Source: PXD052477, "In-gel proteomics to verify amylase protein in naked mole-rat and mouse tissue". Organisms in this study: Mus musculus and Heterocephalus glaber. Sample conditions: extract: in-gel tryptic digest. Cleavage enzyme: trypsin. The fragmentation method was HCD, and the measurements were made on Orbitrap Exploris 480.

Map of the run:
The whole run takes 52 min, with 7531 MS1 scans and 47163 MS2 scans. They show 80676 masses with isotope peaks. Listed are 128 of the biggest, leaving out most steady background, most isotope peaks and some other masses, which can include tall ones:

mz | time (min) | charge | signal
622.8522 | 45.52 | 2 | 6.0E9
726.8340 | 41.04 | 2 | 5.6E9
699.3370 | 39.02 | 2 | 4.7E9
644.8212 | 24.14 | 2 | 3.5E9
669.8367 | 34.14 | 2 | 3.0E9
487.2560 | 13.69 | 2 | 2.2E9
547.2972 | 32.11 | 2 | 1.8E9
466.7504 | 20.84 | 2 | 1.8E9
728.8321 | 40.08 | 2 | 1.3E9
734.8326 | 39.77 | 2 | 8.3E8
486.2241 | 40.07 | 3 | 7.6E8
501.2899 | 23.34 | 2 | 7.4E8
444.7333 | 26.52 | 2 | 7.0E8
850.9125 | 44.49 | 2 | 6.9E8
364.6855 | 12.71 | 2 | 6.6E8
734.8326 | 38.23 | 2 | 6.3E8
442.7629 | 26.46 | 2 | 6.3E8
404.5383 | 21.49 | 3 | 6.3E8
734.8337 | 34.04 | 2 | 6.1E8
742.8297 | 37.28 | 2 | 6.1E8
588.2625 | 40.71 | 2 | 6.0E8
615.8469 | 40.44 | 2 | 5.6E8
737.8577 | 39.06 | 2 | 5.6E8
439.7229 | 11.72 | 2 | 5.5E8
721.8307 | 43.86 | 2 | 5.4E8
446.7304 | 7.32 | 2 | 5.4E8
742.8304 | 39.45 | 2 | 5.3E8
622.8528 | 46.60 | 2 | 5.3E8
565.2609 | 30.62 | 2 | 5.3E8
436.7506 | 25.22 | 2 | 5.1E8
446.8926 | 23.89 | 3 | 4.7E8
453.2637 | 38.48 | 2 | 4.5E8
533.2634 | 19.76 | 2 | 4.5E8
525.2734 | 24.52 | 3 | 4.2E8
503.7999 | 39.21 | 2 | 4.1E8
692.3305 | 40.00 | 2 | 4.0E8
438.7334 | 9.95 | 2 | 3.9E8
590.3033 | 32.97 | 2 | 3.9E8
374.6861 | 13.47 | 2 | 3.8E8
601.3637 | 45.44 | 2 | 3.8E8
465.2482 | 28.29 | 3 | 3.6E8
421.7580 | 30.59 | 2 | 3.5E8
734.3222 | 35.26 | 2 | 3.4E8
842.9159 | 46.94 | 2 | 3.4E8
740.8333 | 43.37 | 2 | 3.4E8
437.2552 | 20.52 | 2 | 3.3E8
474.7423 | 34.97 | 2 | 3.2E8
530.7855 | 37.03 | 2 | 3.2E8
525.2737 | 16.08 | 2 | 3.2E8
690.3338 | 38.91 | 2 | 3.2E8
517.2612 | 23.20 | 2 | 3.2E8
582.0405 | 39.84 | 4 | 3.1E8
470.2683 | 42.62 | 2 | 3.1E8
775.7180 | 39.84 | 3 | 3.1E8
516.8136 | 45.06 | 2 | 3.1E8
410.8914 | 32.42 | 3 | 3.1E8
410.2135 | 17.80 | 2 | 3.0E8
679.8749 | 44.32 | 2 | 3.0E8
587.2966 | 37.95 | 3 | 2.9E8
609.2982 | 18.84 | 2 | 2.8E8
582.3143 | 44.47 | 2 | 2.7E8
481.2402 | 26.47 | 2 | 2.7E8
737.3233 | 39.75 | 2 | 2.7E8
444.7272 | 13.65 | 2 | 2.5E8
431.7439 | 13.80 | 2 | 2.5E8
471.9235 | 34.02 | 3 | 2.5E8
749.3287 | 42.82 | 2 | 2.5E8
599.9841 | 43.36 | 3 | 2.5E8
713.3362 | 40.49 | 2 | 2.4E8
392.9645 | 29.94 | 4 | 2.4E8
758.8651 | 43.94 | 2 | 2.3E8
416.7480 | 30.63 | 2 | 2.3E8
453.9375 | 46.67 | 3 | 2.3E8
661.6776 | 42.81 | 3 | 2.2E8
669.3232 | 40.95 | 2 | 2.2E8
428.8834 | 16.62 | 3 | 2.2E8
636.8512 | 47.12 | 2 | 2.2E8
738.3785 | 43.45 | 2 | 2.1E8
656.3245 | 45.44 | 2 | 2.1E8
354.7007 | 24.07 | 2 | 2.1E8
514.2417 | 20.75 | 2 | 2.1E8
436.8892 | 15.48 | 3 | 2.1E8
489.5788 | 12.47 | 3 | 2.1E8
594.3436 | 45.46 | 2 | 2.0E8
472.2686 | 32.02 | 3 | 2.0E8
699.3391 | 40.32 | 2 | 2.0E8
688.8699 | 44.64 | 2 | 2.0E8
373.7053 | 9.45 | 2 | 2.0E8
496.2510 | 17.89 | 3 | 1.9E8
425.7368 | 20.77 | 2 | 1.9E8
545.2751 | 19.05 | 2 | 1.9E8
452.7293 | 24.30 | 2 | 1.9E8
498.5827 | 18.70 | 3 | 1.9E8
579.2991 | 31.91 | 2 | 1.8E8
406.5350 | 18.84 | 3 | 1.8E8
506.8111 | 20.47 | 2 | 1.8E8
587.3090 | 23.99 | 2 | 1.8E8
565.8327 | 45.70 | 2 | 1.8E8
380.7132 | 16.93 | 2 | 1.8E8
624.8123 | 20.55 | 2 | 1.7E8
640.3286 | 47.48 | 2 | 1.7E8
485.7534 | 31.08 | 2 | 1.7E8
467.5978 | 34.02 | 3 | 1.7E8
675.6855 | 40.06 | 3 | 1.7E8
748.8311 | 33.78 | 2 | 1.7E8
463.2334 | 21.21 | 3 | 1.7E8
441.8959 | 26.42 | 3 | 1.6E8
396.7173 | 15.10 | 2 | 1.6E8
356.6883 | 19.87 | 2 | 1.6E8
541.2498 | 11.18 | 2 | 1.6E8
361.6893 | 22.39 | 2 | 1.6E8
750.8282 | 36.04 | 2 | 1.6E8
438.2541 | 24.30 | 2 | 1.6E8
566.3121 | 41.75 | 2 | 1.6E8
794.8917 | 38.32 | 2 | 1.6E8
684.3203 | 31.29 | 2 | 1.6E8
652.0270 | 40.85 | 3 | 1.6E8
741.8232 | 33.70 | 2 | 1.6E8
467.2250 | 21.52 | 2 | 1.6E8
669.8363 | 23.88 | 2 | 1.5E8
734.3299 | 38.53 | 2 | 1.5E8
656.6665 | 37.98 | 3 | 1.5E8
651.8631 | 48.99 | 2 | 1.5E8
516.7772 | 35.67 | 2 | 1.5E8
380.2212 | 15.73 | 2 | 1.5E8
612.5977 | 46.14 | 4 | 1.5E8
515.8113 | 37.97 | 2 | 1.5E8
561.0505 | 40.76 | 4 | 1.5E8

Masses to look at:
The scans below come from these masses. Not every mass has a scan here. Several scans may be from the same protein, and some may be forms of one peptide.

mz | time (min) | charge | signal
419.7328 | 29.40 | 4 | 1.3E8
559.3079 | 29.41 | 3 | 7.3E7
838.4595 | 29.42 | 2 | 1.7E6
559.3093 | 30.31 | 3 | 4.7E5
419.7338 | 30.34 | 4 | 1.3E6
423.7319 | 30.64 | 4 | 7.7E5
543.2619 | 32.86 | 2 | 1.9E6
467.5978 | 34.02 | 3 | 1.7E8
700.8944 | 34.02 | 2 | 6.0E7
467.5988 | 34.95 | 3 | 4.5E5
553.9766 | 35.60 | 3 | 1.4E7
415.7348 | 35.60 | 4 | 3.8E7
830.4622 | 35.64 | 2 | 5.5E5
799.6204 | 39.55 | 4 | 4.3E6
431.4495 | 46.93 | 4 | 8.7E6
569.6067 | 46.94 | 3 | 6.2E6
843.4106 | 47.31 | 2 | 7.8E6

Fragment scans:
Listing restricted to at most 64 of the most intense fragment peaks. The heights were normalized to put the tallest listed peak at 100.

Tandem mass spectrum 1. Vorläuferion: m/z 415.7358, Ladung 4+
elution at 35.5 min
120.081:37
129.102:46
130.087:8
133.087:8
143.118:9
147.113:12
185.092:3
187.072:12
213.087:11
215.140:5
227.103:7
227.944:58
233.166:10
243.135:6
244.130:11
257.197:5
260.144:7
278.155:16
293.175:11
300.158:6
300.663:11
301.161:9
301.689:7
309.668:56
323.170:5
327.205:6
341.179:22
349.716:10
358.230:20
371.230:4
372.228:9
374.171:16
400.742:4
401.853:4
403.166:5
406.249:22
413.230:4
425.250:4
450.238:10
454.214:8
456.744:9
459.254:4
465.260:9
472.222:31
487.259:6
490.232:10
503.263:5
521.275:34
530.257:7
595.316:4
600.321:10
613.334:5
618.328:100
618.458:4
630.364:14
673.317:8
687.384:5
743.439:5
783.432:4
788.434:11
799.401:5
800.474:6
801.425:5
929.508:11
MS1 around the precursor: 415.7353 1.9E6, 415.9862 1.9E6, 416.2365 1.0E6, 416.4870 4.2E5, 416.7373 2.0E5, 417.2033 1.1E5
Suggested sequence: KKPEFLEGLPDKMK
Confidence: 0.99
Other possibilities: nothing close
Interpreted peaks: 147.113 y1; 278.155 y2; 406.249 y3; 521.275 y4; 618.328 y5; 309.668 y5++; 788.434 y7; 257.197 b2; 129.102 b2++; 630.364 b5; 743.439 b6; 372.228 b6++; 929.508 b8; 465.260 b8++; 130.087 y1-NH3; 260.144 y2-H2O; 503.263 y4-H2O; 600.321 y5-H2O; 300.663 y5-H2O++; 450.238 y8-H2O++; 613.334 b5-NH3; 456.744 b8-NH3++; 185.092 int. PD-CO; 187.072 int. EG; 213.087 int. PD; 215.140 int. LE-CO; 227.103 int. PE; 243.135 int. LE; 244.130 int. DK; 300.158 int. LEG; 374.171 int. PEF; 472.222 int. PDKM; 673.317 int. PEFLEG; 120.081 imm F

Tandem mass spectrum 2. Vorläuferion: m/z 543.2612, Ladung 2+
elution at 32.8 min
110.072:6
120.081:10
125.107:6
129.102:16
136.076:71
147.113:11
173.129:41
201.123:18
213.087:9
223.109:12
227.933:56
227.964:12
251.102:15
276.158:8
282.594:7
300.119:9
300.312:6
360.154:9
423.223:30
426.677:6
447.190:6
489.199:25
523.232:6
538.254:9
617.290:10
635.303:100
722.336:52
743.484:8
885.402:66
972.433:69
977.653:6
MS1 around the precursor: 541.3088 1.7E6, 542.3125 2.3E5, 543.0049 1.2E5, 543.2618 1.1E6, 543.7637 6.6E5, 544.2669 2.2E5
Suggested sequence: LSYSPDFEK
Confidence: 0.99
Other possibilities: nothing close
Interpreted peaks: 147.113 y1; 276.158 y2; 423.223 y3; 538.254 y4; 635.303 y5; 722.336 y6; 885.402 y7; 972.433 y8; 201.123 b2; 129.102 y1-H2O; 617.290 y5-H2O; 173.129 a2; 213.087 int. PD; 223.109 int. SY-CO; 251.102 int. SY; 300.119 int. SPD; 360.154 int. PDF; 447.190 int. SPDF; 489.199 int. PDFE; 120.081 imm F; 136.076 imm Y

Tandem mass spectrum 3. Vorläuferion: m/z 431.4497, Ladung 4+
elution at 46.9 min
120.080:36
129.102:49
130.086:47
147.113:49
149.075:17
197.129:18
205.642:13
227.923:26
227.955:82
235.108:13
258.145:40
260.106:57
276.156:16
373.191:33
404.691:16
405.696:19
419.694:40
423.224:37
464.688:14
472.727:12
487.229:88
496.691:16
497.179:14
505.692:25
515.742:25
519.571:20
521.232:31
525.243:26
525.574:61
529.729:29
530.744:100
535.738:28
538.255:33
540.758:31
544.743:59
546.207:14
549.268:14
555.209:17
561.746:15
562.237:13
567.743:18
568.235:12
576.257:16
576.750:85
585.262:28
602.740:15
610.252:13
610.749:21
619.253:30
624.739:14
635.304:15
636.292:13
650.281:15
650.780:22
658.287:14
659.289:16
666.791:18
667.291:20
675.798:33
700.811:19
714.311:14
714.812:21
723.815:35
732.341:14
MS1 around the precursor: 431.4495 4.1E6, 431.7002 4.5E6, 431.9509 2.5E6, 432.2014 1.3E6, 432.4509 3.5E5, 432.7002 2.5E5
Suggested sequence: no peptide assigned

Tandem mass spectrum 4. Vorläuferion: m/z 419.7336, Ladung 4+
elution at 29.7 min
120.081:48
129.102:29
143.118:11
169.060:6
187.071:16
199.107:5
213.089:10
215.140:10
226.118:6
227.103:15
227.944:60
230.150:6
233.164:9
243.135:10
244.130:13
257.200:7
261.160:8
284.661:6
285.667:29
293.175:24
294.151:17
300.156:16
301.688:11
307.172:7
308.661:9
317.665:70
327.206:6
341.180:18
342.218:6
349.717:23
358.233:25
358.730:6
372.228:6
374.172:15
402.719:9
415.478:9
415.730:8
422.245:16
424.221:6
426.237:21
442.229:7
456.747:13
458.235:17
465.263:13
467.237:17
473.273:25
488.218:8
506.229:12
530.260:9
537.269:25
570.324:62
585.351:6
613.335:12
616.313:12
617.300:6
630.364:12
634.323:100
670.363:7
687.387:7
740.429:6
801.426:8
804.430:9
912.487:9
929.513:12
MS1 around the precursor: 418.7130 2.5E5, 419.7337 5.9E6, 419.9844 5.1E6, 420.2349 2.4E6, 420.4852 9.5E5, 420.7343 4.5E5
Compared with scan 1, this peptide measures about 15.99 Da heavier. The peaks in common include that scan's b2, b2++, b5, b6++, b8 and b8++. Shifted by that mass, divided by the ion's charge: scan 1's y2 to 294.151, y3 to 422.245, y4 to 537.269, y5 to 634.323, y5++ to 317.665.
Suggested sequence: KKPEFLEGLPDKM[Oxidation]K
Confidence: 0.99
Other possibilities: nothing close
Interpreted peaks: 294.151 y2; 422.245 y3; 537.269 y4; 634.323 y5; 317.665 y5++; 804.430 y7; 402.719 y7++; 467.237 y8++; 257.200 b2; 129.102 b2++; 630.364 b5; 372.228 b6++; 929.513 b8; 465.263 b8++; 570.324 b10++; 230.150 y2-CH4SO; 473.273 y4-CH4SO; 616.313 y5-H2O; 617.300 y5-NH3; 285.667 y5-CH4SO++; 308.661 y5-H2O++; 740.429 y7-CH4SO; 458.235 y8-H2O++; 613.335 b5-NH3; 307.172 b5-NH3++; 912.487 b8-NH3; 456.747 b8-NH3++; 415.478 precursor-NH3++++; 169.060 int. EG-H2O; 187.071 int. EG; 199.107 int. PE-CO; 213.089 int. PD; 215.140 int. LE-CO; 227.103 int. PE; 233.164 int. FL-CO; 243.135 int. LE; 244.130 int. DK; 261.160 int. FL; 300.156 int. LEG; 341.180 int. PDK; 374.172 int. PEF; 488.218 int. PDKM[Oxidation]; 120.081 imm F; 415.730 precursor-NH3++++ iso1

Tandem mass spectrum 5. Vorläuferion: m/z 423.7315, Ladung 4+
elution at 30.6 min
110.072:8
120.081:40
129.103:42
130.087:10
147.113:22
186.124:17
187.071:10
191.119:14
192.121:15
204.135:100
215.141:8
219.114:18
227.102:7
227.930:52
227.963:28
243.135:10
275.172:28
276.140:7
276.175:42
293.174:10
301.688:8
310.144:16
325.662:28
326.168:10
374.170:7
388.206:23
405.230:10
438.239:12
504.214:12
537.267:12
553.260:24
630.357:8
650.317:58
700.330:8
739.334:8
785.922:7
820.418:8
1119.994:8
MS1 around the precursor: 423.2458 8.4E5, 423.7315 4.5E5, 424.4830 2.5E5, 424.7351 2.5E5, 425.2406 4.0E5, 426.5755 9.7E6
Relative to scan 1, this peptide measures about 31.98 Da heavier. The peaks in common include scan 1's b2++, b5 and y1. Shifted by that mass, divided by the ion's charge: scan 1's y2 to 310.144, y3 to 438.239, y4 to 553.260, y5 to 650.317, y5++ to 325.662.
Suggested sequence: KKPEFLEGLPDKM[Dioxidation]K
Confidence: 0.90
Other possibilities: nothing close
Interpreted peaks: 147.113 y1; 310.144 y2; 438.239 y3; 553.260 y4; 650.317 y5; 325.662 y5++; 820.418 y7; 129.103 b2++; 630.357 b5; 130.087 y1-NH3; 326.168 int. LPD; 374.170 int. PEF; 504.214 int. PDKM[Dioxidation]; 120.081 imm F

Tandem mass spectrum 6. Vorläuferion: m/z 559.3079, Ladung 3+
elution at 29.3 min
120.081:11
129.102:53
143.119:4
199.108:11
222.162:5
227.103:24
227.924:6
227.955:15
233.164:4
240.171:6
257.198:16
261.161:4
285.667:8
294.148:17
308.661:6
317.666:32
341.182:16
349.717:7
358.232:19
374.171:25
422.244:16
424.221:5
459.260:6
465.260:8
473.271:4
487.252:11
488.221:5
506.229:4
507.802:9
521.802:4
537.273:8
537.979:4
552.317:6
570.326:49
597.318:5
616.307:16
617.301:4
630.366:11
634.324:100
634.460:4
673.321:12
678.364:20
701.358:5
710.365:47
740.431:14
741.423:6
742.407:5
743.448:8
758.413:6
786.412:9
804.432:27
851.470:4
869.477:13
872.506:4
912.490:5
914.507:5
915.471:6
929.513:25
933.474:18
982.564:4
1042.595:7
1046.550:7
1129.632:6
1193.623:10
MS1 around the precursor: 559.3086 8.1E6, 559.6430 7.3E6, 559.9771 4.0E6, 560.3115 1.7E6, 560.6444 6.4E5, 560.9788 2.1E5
Same neutral mass as scan 4, at another charge and at about the same time. The peaks in common include that scan's b8++, b10++, y2, y3, y4, y5, y5++ and y7.
Suggested sequence: KKPEFLEGLPDKM[Oxidation]K
Confidence: 0.99
Other possibilities: nothing close
Interpreted peaks: 294.148 y2; 422.244 y3; 537.273 y4; 634.324 y5; 317.666 y5++; 804.432 y7; 933.474 y8; 1046.550 y9; 1193.623 y10; 597.318 y10++; 710.365 y12++; 257.198 b2; 129.102 b2++; 630.366 b5; 743.448 b6; 929.513 b8; 465.260 b8++; 1042.595 b9; 521.802 b9++; 570.326 b10++; 473.271 y4-CH4SO; 616.307 y5-H2O; 617.301 y5-NH3; 285.667 y5-CH4SO++; 308.661 y5-H2O++; 740.431 y7-CH4SO; 786.412 y7-H2O; 869.477 y8-CH4SO; 915.471 y8-H2O; 982.564 y9-CH4SO; 1129.632 y10-CH4SO; 678.364 y12-CH4SO++; 701.358 y12-H2O++; 240.171 b2-NH3; 912.490 b8-NH3; 537.979 precursor-CH4SO+++; 199.108 int. PE-CO; 227.103 int. PE; 233.164 int. FL-CO; 261.161 int. FL; 341.182 int. PDK; 374.171 int. PEF; 488.221 int. PDKM[Oxidation]; 673.321 int. PEFLEG; 120.081 imm F

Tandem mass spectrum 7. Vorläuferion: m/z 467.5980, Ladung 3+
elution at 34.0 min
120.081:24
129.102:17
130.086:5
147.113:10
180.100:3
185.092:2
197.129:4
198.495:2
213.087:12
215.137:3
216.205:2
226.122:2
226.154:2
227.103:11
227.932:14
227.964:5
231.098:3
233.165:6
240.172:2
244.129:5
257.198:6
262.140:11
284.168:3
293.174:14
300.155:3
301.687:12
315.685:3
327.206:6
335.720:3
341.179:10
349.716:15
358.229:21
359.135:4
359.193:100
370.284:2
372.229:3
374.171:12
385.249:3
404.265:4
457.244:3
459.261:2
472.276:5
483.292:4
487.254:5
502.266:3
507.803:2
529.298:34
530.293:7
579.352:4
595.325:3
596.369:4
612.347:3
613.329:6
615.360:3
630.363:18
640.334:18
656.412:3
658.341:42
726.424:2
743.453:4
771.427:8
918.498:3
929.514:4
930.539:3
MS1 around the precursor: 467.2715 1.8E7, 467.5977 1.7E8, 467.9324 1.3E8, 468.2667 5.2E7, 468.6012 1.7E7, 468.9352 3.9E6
Compared with scan 1, the neutral mass is about 259.14 Da lighter. Recurring here: that scan's b2, b2++, b5, b6, b6++, b8 and y1. Moved by the same mass, divided by the ion's charge: that scan's y4 to 262.140 (y2 here), y5 to 359.193 (y3 here), y5++ to 180.100 (y3++ here), y7 to 529.298 (y5 here).
Suggested sequence: KKPEFLEGLPDK
Confidence: 0.99
Other possibilities: nothing close
Interpreted peaks: 147.113 y1; 262.140 y2; 359.193 y3; 180.100 y3++; 472.276 y4; 529.298 y5; 658.341 y6; 771.427 y7; 918.498 y8; 257.198 b2; 129.102 b2++; 483.292 b4; 630.363 b5; 315.685 b5++; 743.453 b6; 372.229 b6++; 929.514 b8; 130.086 y1-NH3; 244.129 y2-H2O; 341.179 y3-H2O; 640.334 y6-H2O; 240.172 b2-NH3; 612.347 b5-H2O; 613.329 b5-NH3; 726.424 b6-NH3; 185.092 int. PD-CO; 213.087 int. PD; 226.154 int. KP; 227.103 int. PE; 300.155 int. LEG; 374.171 int. PEF; 487.254 int. PEFL; 502.266 int. KPEF; 120.081 imm F

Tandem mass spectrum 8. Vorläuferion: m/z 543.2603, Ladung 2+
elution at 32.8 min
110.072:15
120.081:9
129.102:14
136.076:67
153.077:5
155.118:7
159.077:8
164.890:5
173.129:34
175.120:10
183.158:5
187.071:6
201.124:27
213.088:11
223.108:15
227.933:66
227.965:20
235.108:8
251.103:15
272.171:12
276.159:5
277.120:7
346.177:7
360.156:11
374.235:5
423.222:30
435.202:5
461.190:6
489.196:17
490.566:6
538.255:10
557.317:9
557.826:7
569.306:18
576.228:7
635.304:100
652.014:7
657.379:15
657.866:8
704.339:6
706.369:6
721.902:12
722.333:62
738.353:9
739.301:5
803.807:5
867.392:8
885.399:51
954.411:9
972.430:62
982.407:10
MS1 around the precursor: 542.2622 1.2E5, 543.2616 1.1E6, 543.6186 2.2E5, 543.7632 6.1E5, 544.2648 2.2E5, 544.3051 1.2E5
The same precursor as scan 2 and at about the same time. The peaks in common include that scan's b2, y2, y3, y4, y5, y6, y7 and y8.
Suggested sequence: LSYSPDFEK
Confidence: 0.99
Other possibilities: nothing close
Interpreted peaks: 276.159 y2; 423.222 y3; 538.255 y4; 635.304 y5; 722.333 y6; 885.399 y7; 972.430 y8; 201.124 b2; 129.102 y1-H2O; 867.392 y7-H2O; 954.411 y8-H2O; 346.177 b3-H2O; 173.129 a2; 213.088 int. PD; 223.108 int. SY-CO; 251.103 int. SY; 277.120 int. FE; 360.156 int. PDF; 489.196 int. PDFE; 120.081 imm F; 136.076 imm Y

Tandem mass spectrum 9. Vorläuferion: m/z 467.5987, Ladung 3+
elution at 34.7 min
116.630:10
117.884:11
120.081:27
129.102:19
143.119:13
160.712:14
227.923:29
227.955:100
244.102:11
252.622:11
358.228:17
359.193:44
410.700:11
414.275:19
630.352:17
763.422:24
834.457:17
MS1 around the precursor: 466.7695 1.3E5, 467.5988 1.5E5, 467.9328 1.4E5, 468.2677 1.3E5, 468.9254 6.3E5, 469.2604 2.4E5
The same precursor as scan 7. The peaks in common include scan 7's b2++, b5 and y3.
Suggested sequence: KKPEFLEGLPDK
Confidence: 0.90
Other possibilities: nothing close
Interpreted peaks: 359.193 y3; 129.102 b2++; 630.352 b5; 120.081 imm F

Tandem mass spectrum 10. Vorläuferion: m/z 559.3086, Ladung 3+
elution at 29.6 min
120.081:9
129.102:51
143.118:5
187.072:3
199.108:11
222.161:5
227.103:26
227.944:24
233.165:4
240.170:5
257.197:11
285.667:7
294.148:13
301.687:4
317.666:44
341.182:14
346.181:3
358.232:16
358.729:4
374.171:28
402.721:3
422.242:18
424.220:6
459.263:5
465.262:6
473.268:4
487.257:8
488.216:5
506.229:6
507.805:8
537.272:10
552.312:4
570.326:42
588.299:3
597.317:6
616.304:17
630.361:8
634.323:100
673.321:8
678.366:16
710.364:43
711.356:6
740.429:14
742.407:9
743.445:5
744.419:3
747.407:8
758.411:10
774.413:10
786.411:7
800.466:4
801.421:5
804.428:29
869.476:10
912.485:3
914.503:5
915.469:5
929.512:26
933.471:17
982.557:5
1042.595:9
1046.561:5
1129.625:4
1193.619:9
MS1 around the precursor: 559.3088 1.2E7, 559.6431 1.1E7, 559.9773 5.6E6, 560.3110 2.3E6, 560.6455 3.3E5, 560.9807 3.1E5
The same neutral mass as scan 4, in a different charge state and at about the same time. Recurring here: scan 4's b10++, y2, y3, y4, y5, y5++, y7 and y7++.
Suggested sequence: KKPEFLEGLPDKM[Oxidation]K
Confidence: 0.99
Other possibilities: nothing close
Interpreted peaks: 294.148 y2; 422.242 y3; 537.272 y4; 634.323 y5; 317.666 y5++; 747.407 y6; 804.428 y7; 402.721 y7++; 933.471 y8; 1046.561 y9; 1193.619 y10; 597.317 y10++; 710.364 y12++; 774.413 y13++; 257.197 b2; 129.102 b2++; 630.361 b5; 743.445 b6; 929.512 b8; 465.262 b8++; 1042.595 b9; 570.326 b10++; 285.667 y5-CH4SO++; 740.429 y7-CH4SO; 786.411 y7-H2O; 869.476 y8-CH4SO; 915.469 y8-H2O; 982.557 y9-CH4SO; 1129.625 y10-CH4SO; 678.366 y12-CH4SO++; 742.407 y13-CH4SO++; 240.170 b2-NH3; 912.485 b8-NH3; 187.072 int. EG; 199.108 int. PE-CO; 227.103 int. PE; 341.182 int. PDK; 374.171 int. PEF; 487.257 int. PEFL; 488.216 int. PDKM[Oxidation]; 673.321 int. PEFLEG; 120.081 imm F

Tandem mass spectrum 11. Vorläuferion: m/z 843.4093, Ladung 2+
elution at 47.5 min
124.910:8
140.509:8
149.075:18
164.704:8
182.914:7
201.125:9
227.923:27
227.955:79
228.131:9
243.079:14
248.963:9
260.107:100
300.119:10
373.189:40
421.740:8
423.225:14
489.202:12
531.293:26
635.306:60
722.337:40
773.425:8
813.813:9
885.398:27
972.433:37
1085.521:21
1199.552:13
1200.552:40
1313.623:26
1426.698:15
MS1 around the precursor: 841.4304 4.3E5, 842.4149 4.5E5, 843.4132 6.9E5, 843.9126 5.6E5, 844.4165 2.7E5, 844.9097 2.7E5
Compared with scan 2, the neutral mass is about 600.30 Da heavier. Shared peaks include that scan's y3, y5, y6, y7 and y8.
Suggested sequence: MQLIN[Deamidated]LSYSPDFEK
Confidence: 0.98
Other possibilities: nothing close
Interpreted peaks: 423.225 y3; 635.306 y5; 722.337 y6; 885.398 y7; 972.433 y8; 1085.521 y9; 1200.552 y10; 1313.623 y11; 1426.698 y12; 260.107 b2; 373.189 b3; 243.079 b2-NH3; 201.125 int. LS; 300.119 int. SPD; 489.202 int. PDFE

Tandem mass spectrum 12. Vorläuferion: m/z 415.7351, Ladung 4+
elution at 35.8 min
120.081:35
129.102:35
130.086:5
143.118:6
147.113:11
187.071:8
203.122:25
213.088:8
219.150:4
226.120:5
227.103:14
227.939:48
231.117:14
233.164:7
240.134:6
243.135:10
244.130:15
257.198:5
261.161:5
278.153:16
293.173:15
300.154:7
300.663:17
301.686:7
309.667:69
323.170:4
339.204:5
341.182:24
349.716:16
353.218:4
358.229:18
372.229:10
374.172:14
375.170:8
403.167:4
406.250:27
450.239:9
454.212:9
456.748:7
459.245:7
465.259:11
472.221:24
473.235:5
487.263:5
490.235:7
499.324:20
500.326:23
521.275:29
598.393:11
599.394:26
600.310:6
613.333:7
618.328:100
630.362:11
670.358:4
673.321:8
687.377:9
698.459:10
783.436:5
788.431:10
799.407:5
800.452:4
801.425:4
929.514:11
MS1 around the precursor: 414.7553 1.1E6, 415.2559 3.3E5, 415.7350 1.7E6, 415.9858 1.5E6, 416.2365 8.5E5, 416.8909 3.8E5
Same precursor as scan 1 and at about the same time. Shared peaks include that scan's b8++, y1, y2, y3, y4, y5, y5++ and y7.
Suggested sequence: KKPEFLEGLPDKMK
Confidence: 0.99
Other possibilities: nothing close
Interpreted peaks: 147.113 y1; 278.153 y2; 406.250 y3; 521.275 y4; 618.328 y5; 309.667 y5++; 788.431 y7; 459.245 y8++; 257.198 b2; 129.102 b2++; 630.362 b5; 372.229 b6++; 929.514 b8; 465.259 b8++; 130.086 y1-NH3; 600.310 y5-H2O; 300.663 y5-H2O++; 450.239 y8-H2O++; 613.333 b5-NH3; 456.748 b8-NH3++; 187.071 int. EG; 213.088 int. PD; 227.103 int. PE; 233.164 int. FL-CO; 243.135 int. LE; 244.130 int. DK; 261.161 int. FL; 300.154 int. LEG; 341.182 int. PDK; 374.172 int. PEF; 375.170 int. DKM; 472.221 int. PDKM; 673.321 int. PEFLEG; 120.081 imm F

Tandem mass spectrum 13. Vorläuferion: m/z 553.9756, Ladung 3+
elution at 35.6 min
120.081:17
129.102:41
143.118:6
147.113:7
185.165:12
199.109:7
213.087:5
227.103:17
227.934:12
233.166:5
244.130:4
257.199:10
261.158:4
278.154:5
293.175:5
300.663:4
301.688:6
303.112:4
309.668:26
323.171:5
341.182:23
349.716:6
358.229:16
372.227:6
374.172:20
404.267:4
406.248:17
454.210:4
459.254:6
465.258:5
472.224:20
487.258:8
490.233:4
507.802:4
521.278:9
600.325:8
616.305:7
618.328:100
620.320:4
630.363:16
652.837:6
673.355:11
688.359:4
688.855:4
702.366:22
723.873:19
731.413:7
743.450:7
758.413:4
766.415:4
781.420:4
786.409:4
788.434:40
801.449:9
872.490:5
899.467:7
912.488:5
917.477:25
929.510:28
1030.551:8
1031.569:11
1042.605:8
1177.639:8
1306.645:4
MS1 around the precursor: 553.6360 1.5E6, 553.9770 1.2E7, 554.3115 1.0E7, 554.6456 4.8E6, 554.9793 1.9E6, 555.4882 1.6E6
Same neutral mass as scan 12, at another charge and at about the same time. The peaks in common include scan 12's b8++, y1, y2, y3, y4, y5, y5++ and y7.
Suggested sequence: KKPEFLEGLPDKMK
Confidence: 0.99
Other possibilities: nothing close
Interpreted peaks: 147.113 y1; 278.154 y2; 406.248 y3; 521.278 y4; 618.328 y5; 309.668 y5++; 731.413 y6; 788.434 y7; 917.477 y8; 1177.639 y10; 702.366 y12++; 766.415 y13++; 257.199 b2; 129.102 b2++; 630.363 b5; 743.450 b6; 372.227 b6++; 872.490 b7; 929.510 b8; 465.258 b8++; 300.663 y5-H2O++; 899.467 y8-H2O; 912.488 b8-NH3; 199.109 int. PE-CO; 213.087 int. PD; 227.103 int. PE; 233.166 int. FL-CO; 244.130 int. DK; 261.158 int. FL; 341.182 int. PDK; 374.172 int. PEF; 472.224 int. PDKM; 487.258 int. PEFL; 120.081 imm F

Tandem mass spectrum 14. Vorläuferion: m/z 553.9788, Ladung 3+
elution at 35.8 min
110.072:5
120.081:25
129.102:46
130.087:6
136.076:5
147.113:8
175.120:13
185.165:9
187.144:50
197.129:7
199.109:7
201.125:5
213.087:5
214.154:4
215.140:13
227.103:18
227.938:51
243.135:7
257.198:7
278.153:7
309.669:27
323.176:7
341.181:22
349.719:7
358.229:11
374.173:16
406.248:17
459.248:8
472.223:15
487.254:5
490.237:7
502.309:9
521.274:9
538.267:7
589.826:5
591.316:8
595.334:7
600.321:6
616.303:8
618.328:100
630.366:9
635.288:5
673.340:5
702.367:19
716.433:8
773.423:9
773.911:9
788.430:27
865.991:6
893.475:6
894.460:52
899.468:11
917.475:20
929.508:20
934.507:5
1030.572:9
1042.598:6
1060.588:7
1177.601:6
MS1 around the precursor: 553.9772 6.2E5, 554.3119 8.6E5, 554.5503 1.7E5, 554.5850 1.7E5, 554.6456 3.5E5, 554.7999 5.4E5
The same neutral mass as scan 1, at another charge and at about the same time. The peaks in common include that scan's b8, y1, y2, y3, y4, y5, y5++ and y7.
Suggested sequence: KKPEFLEGLPDKMK
Confidence: 0.99
Other possibilities: nothing close
Interpreted peaks: 147.113 y1; 278.153 y2; 406.248 y3; 521.274 y4; 618.328 y5; 309.669 y5++; 788.430 y7; 917.475 y8; 459.248 y8++; 1030.572 y9; 702.367 y12++; 257.198 b2; 129.102 b2++; 630.366 b5; 929.508 b8; 1042.598 b9; 130.087 y1-NH3; 600.321 y5-H2O; 899.468 y8-H2O; 199.109 int. PE-CO; 213.087 int. PD; 215.140 int. LE-CO; 227.103 int. PE; 243.135 int. LE; 341.181 int. PDK; 374.173 int. PEF; 472.223 int. PDKM; 487.254 int. PEFL; 616.303 int. PEFLE; 120.081 imm F

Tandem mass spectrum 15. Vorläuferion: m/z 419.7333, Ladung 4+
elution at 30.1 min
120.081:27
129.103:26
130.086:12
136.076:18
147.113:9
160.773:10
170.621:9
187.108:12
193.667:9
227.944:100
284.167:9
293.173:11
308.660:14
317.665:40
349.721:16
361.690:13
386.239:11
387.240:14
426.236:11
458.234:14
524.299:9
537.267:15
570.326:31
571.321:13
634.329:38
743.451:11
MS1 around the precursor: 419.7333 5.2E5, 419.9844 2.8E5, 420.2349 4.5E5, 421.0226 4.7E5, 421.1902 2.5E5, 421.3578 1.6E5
The same neutral mass as scan 10, in a different charge state and at about the same time. Recurring here: scan 10's b2++, b6, b10++, y4, y5 and y5++.
Suggested sequence: KKPEFLEGLPDKM[Oxidation]K
Confidence: 0.90
Other possibilities: nothing close
Interpreted peaks: 147.113 y1; 537.267 y4; 634.329 y5; 317.665 y5++; 129.103 b2++; 743.451 b6; 570.326 b10++; 130.086 y1-NH3; 308.660 y5-H2O++; 458.234 y8-H2O++; 120.081 imm F

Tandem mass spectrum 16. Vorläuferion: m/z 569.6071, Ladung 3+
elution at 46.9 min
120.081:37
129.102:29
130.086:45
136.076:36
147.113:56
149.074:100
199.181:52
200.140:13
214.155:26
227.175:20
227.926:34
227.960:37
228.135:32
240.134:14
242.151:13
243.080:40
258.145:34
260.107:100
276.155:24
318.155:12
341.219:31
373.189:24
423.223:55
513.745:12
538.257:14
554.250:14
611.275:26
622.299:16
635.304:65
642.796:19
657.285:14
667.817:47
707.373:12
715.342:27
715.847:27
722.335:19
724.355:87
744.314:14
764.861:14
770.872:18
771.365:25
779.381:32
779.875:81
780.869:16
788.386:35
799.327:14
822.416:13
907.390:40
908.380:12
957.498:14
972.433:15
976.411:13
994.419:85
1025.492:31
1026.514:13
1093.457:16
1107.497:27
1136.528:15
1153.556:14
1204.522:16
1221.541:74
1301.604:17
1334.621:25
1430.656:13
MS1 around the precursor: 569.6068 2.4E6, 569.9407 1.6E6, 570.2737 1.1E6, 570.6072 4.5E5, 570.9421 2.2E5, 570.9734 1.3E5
Suggested sequence: not identified

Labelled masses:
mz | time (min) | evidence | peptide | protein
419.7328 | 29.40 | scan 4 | KKPEFLEGLPDKM[Oxidation]K | Glutathione S-transferase (G5BQX2)
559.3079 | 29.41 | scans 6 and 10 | KKPEFLEGLPDKM[Oxidation]K | Glutathione S-transferase (G5BQX2)
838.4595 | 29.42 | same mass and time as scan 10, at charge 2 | KKPEFLEGLPDKM[Oxidation]K | Glutathione S-transferase (G5BQX2)
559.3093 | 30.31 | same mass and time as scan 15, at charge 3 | KKPEFLEGLPDKM[Oxidation]K | Glutathione S-transferase (G5BQX2)
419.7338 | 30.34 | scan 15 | KKPEFLEGLPDKM[Oxidation]K | Glutathione S-transferase (G5BQX2)
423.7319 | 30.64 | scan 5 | KKPEFLEGLPDKM[Dioxidation]K | Glutathione S-transferase (G5BQX2)
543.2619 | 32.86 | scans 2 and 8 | LSYSPDFEK | Glutathione S-transferase (G5BQX2)
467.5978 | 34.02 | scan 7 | KKPEFLEGLPDK | Glutathione S-transferase (G5BQX2)
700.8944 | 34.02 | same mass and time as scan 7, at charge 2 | KKPEFLEGLPDK | Glutathione S-transferase (G5BQX2)
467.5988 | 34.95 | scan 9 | KKPEFLEGLPDK | Glutathione S-transferase (G5BQX2)
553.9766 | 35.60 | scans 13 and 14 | KKPEFLEGLPDKMK | Glutathione S-transferase (G5BQX2)
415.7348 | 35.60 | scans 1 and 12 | KKPEFLEGLPDKMK | Glutathione S-transferase (G5BQX2)
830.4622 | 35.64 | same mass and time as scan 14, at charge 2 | KKPEFLEGLPDKMK | Glutathione S-transferase (G5BQX2)
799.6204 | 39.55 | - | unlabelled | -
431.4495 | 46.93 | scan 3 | unlabelled | -
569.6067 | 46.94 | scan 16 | unlabelled | -
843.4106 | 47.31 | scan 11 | MQLIN[Deamidated]LSYSPDFEK | Glutathione S-transferase (G5BQX2)

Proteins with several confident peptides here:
- Scans 1, 2, 4, 5, 6, 7, 8, 9, 10, 11, 12, 13, 14 and 15: 4 peptides of Glutathione S-transferase (LOC101705794, G5BQX2, Heterocephalus glaber). These scans cover residues 109-136 of its 218 residues.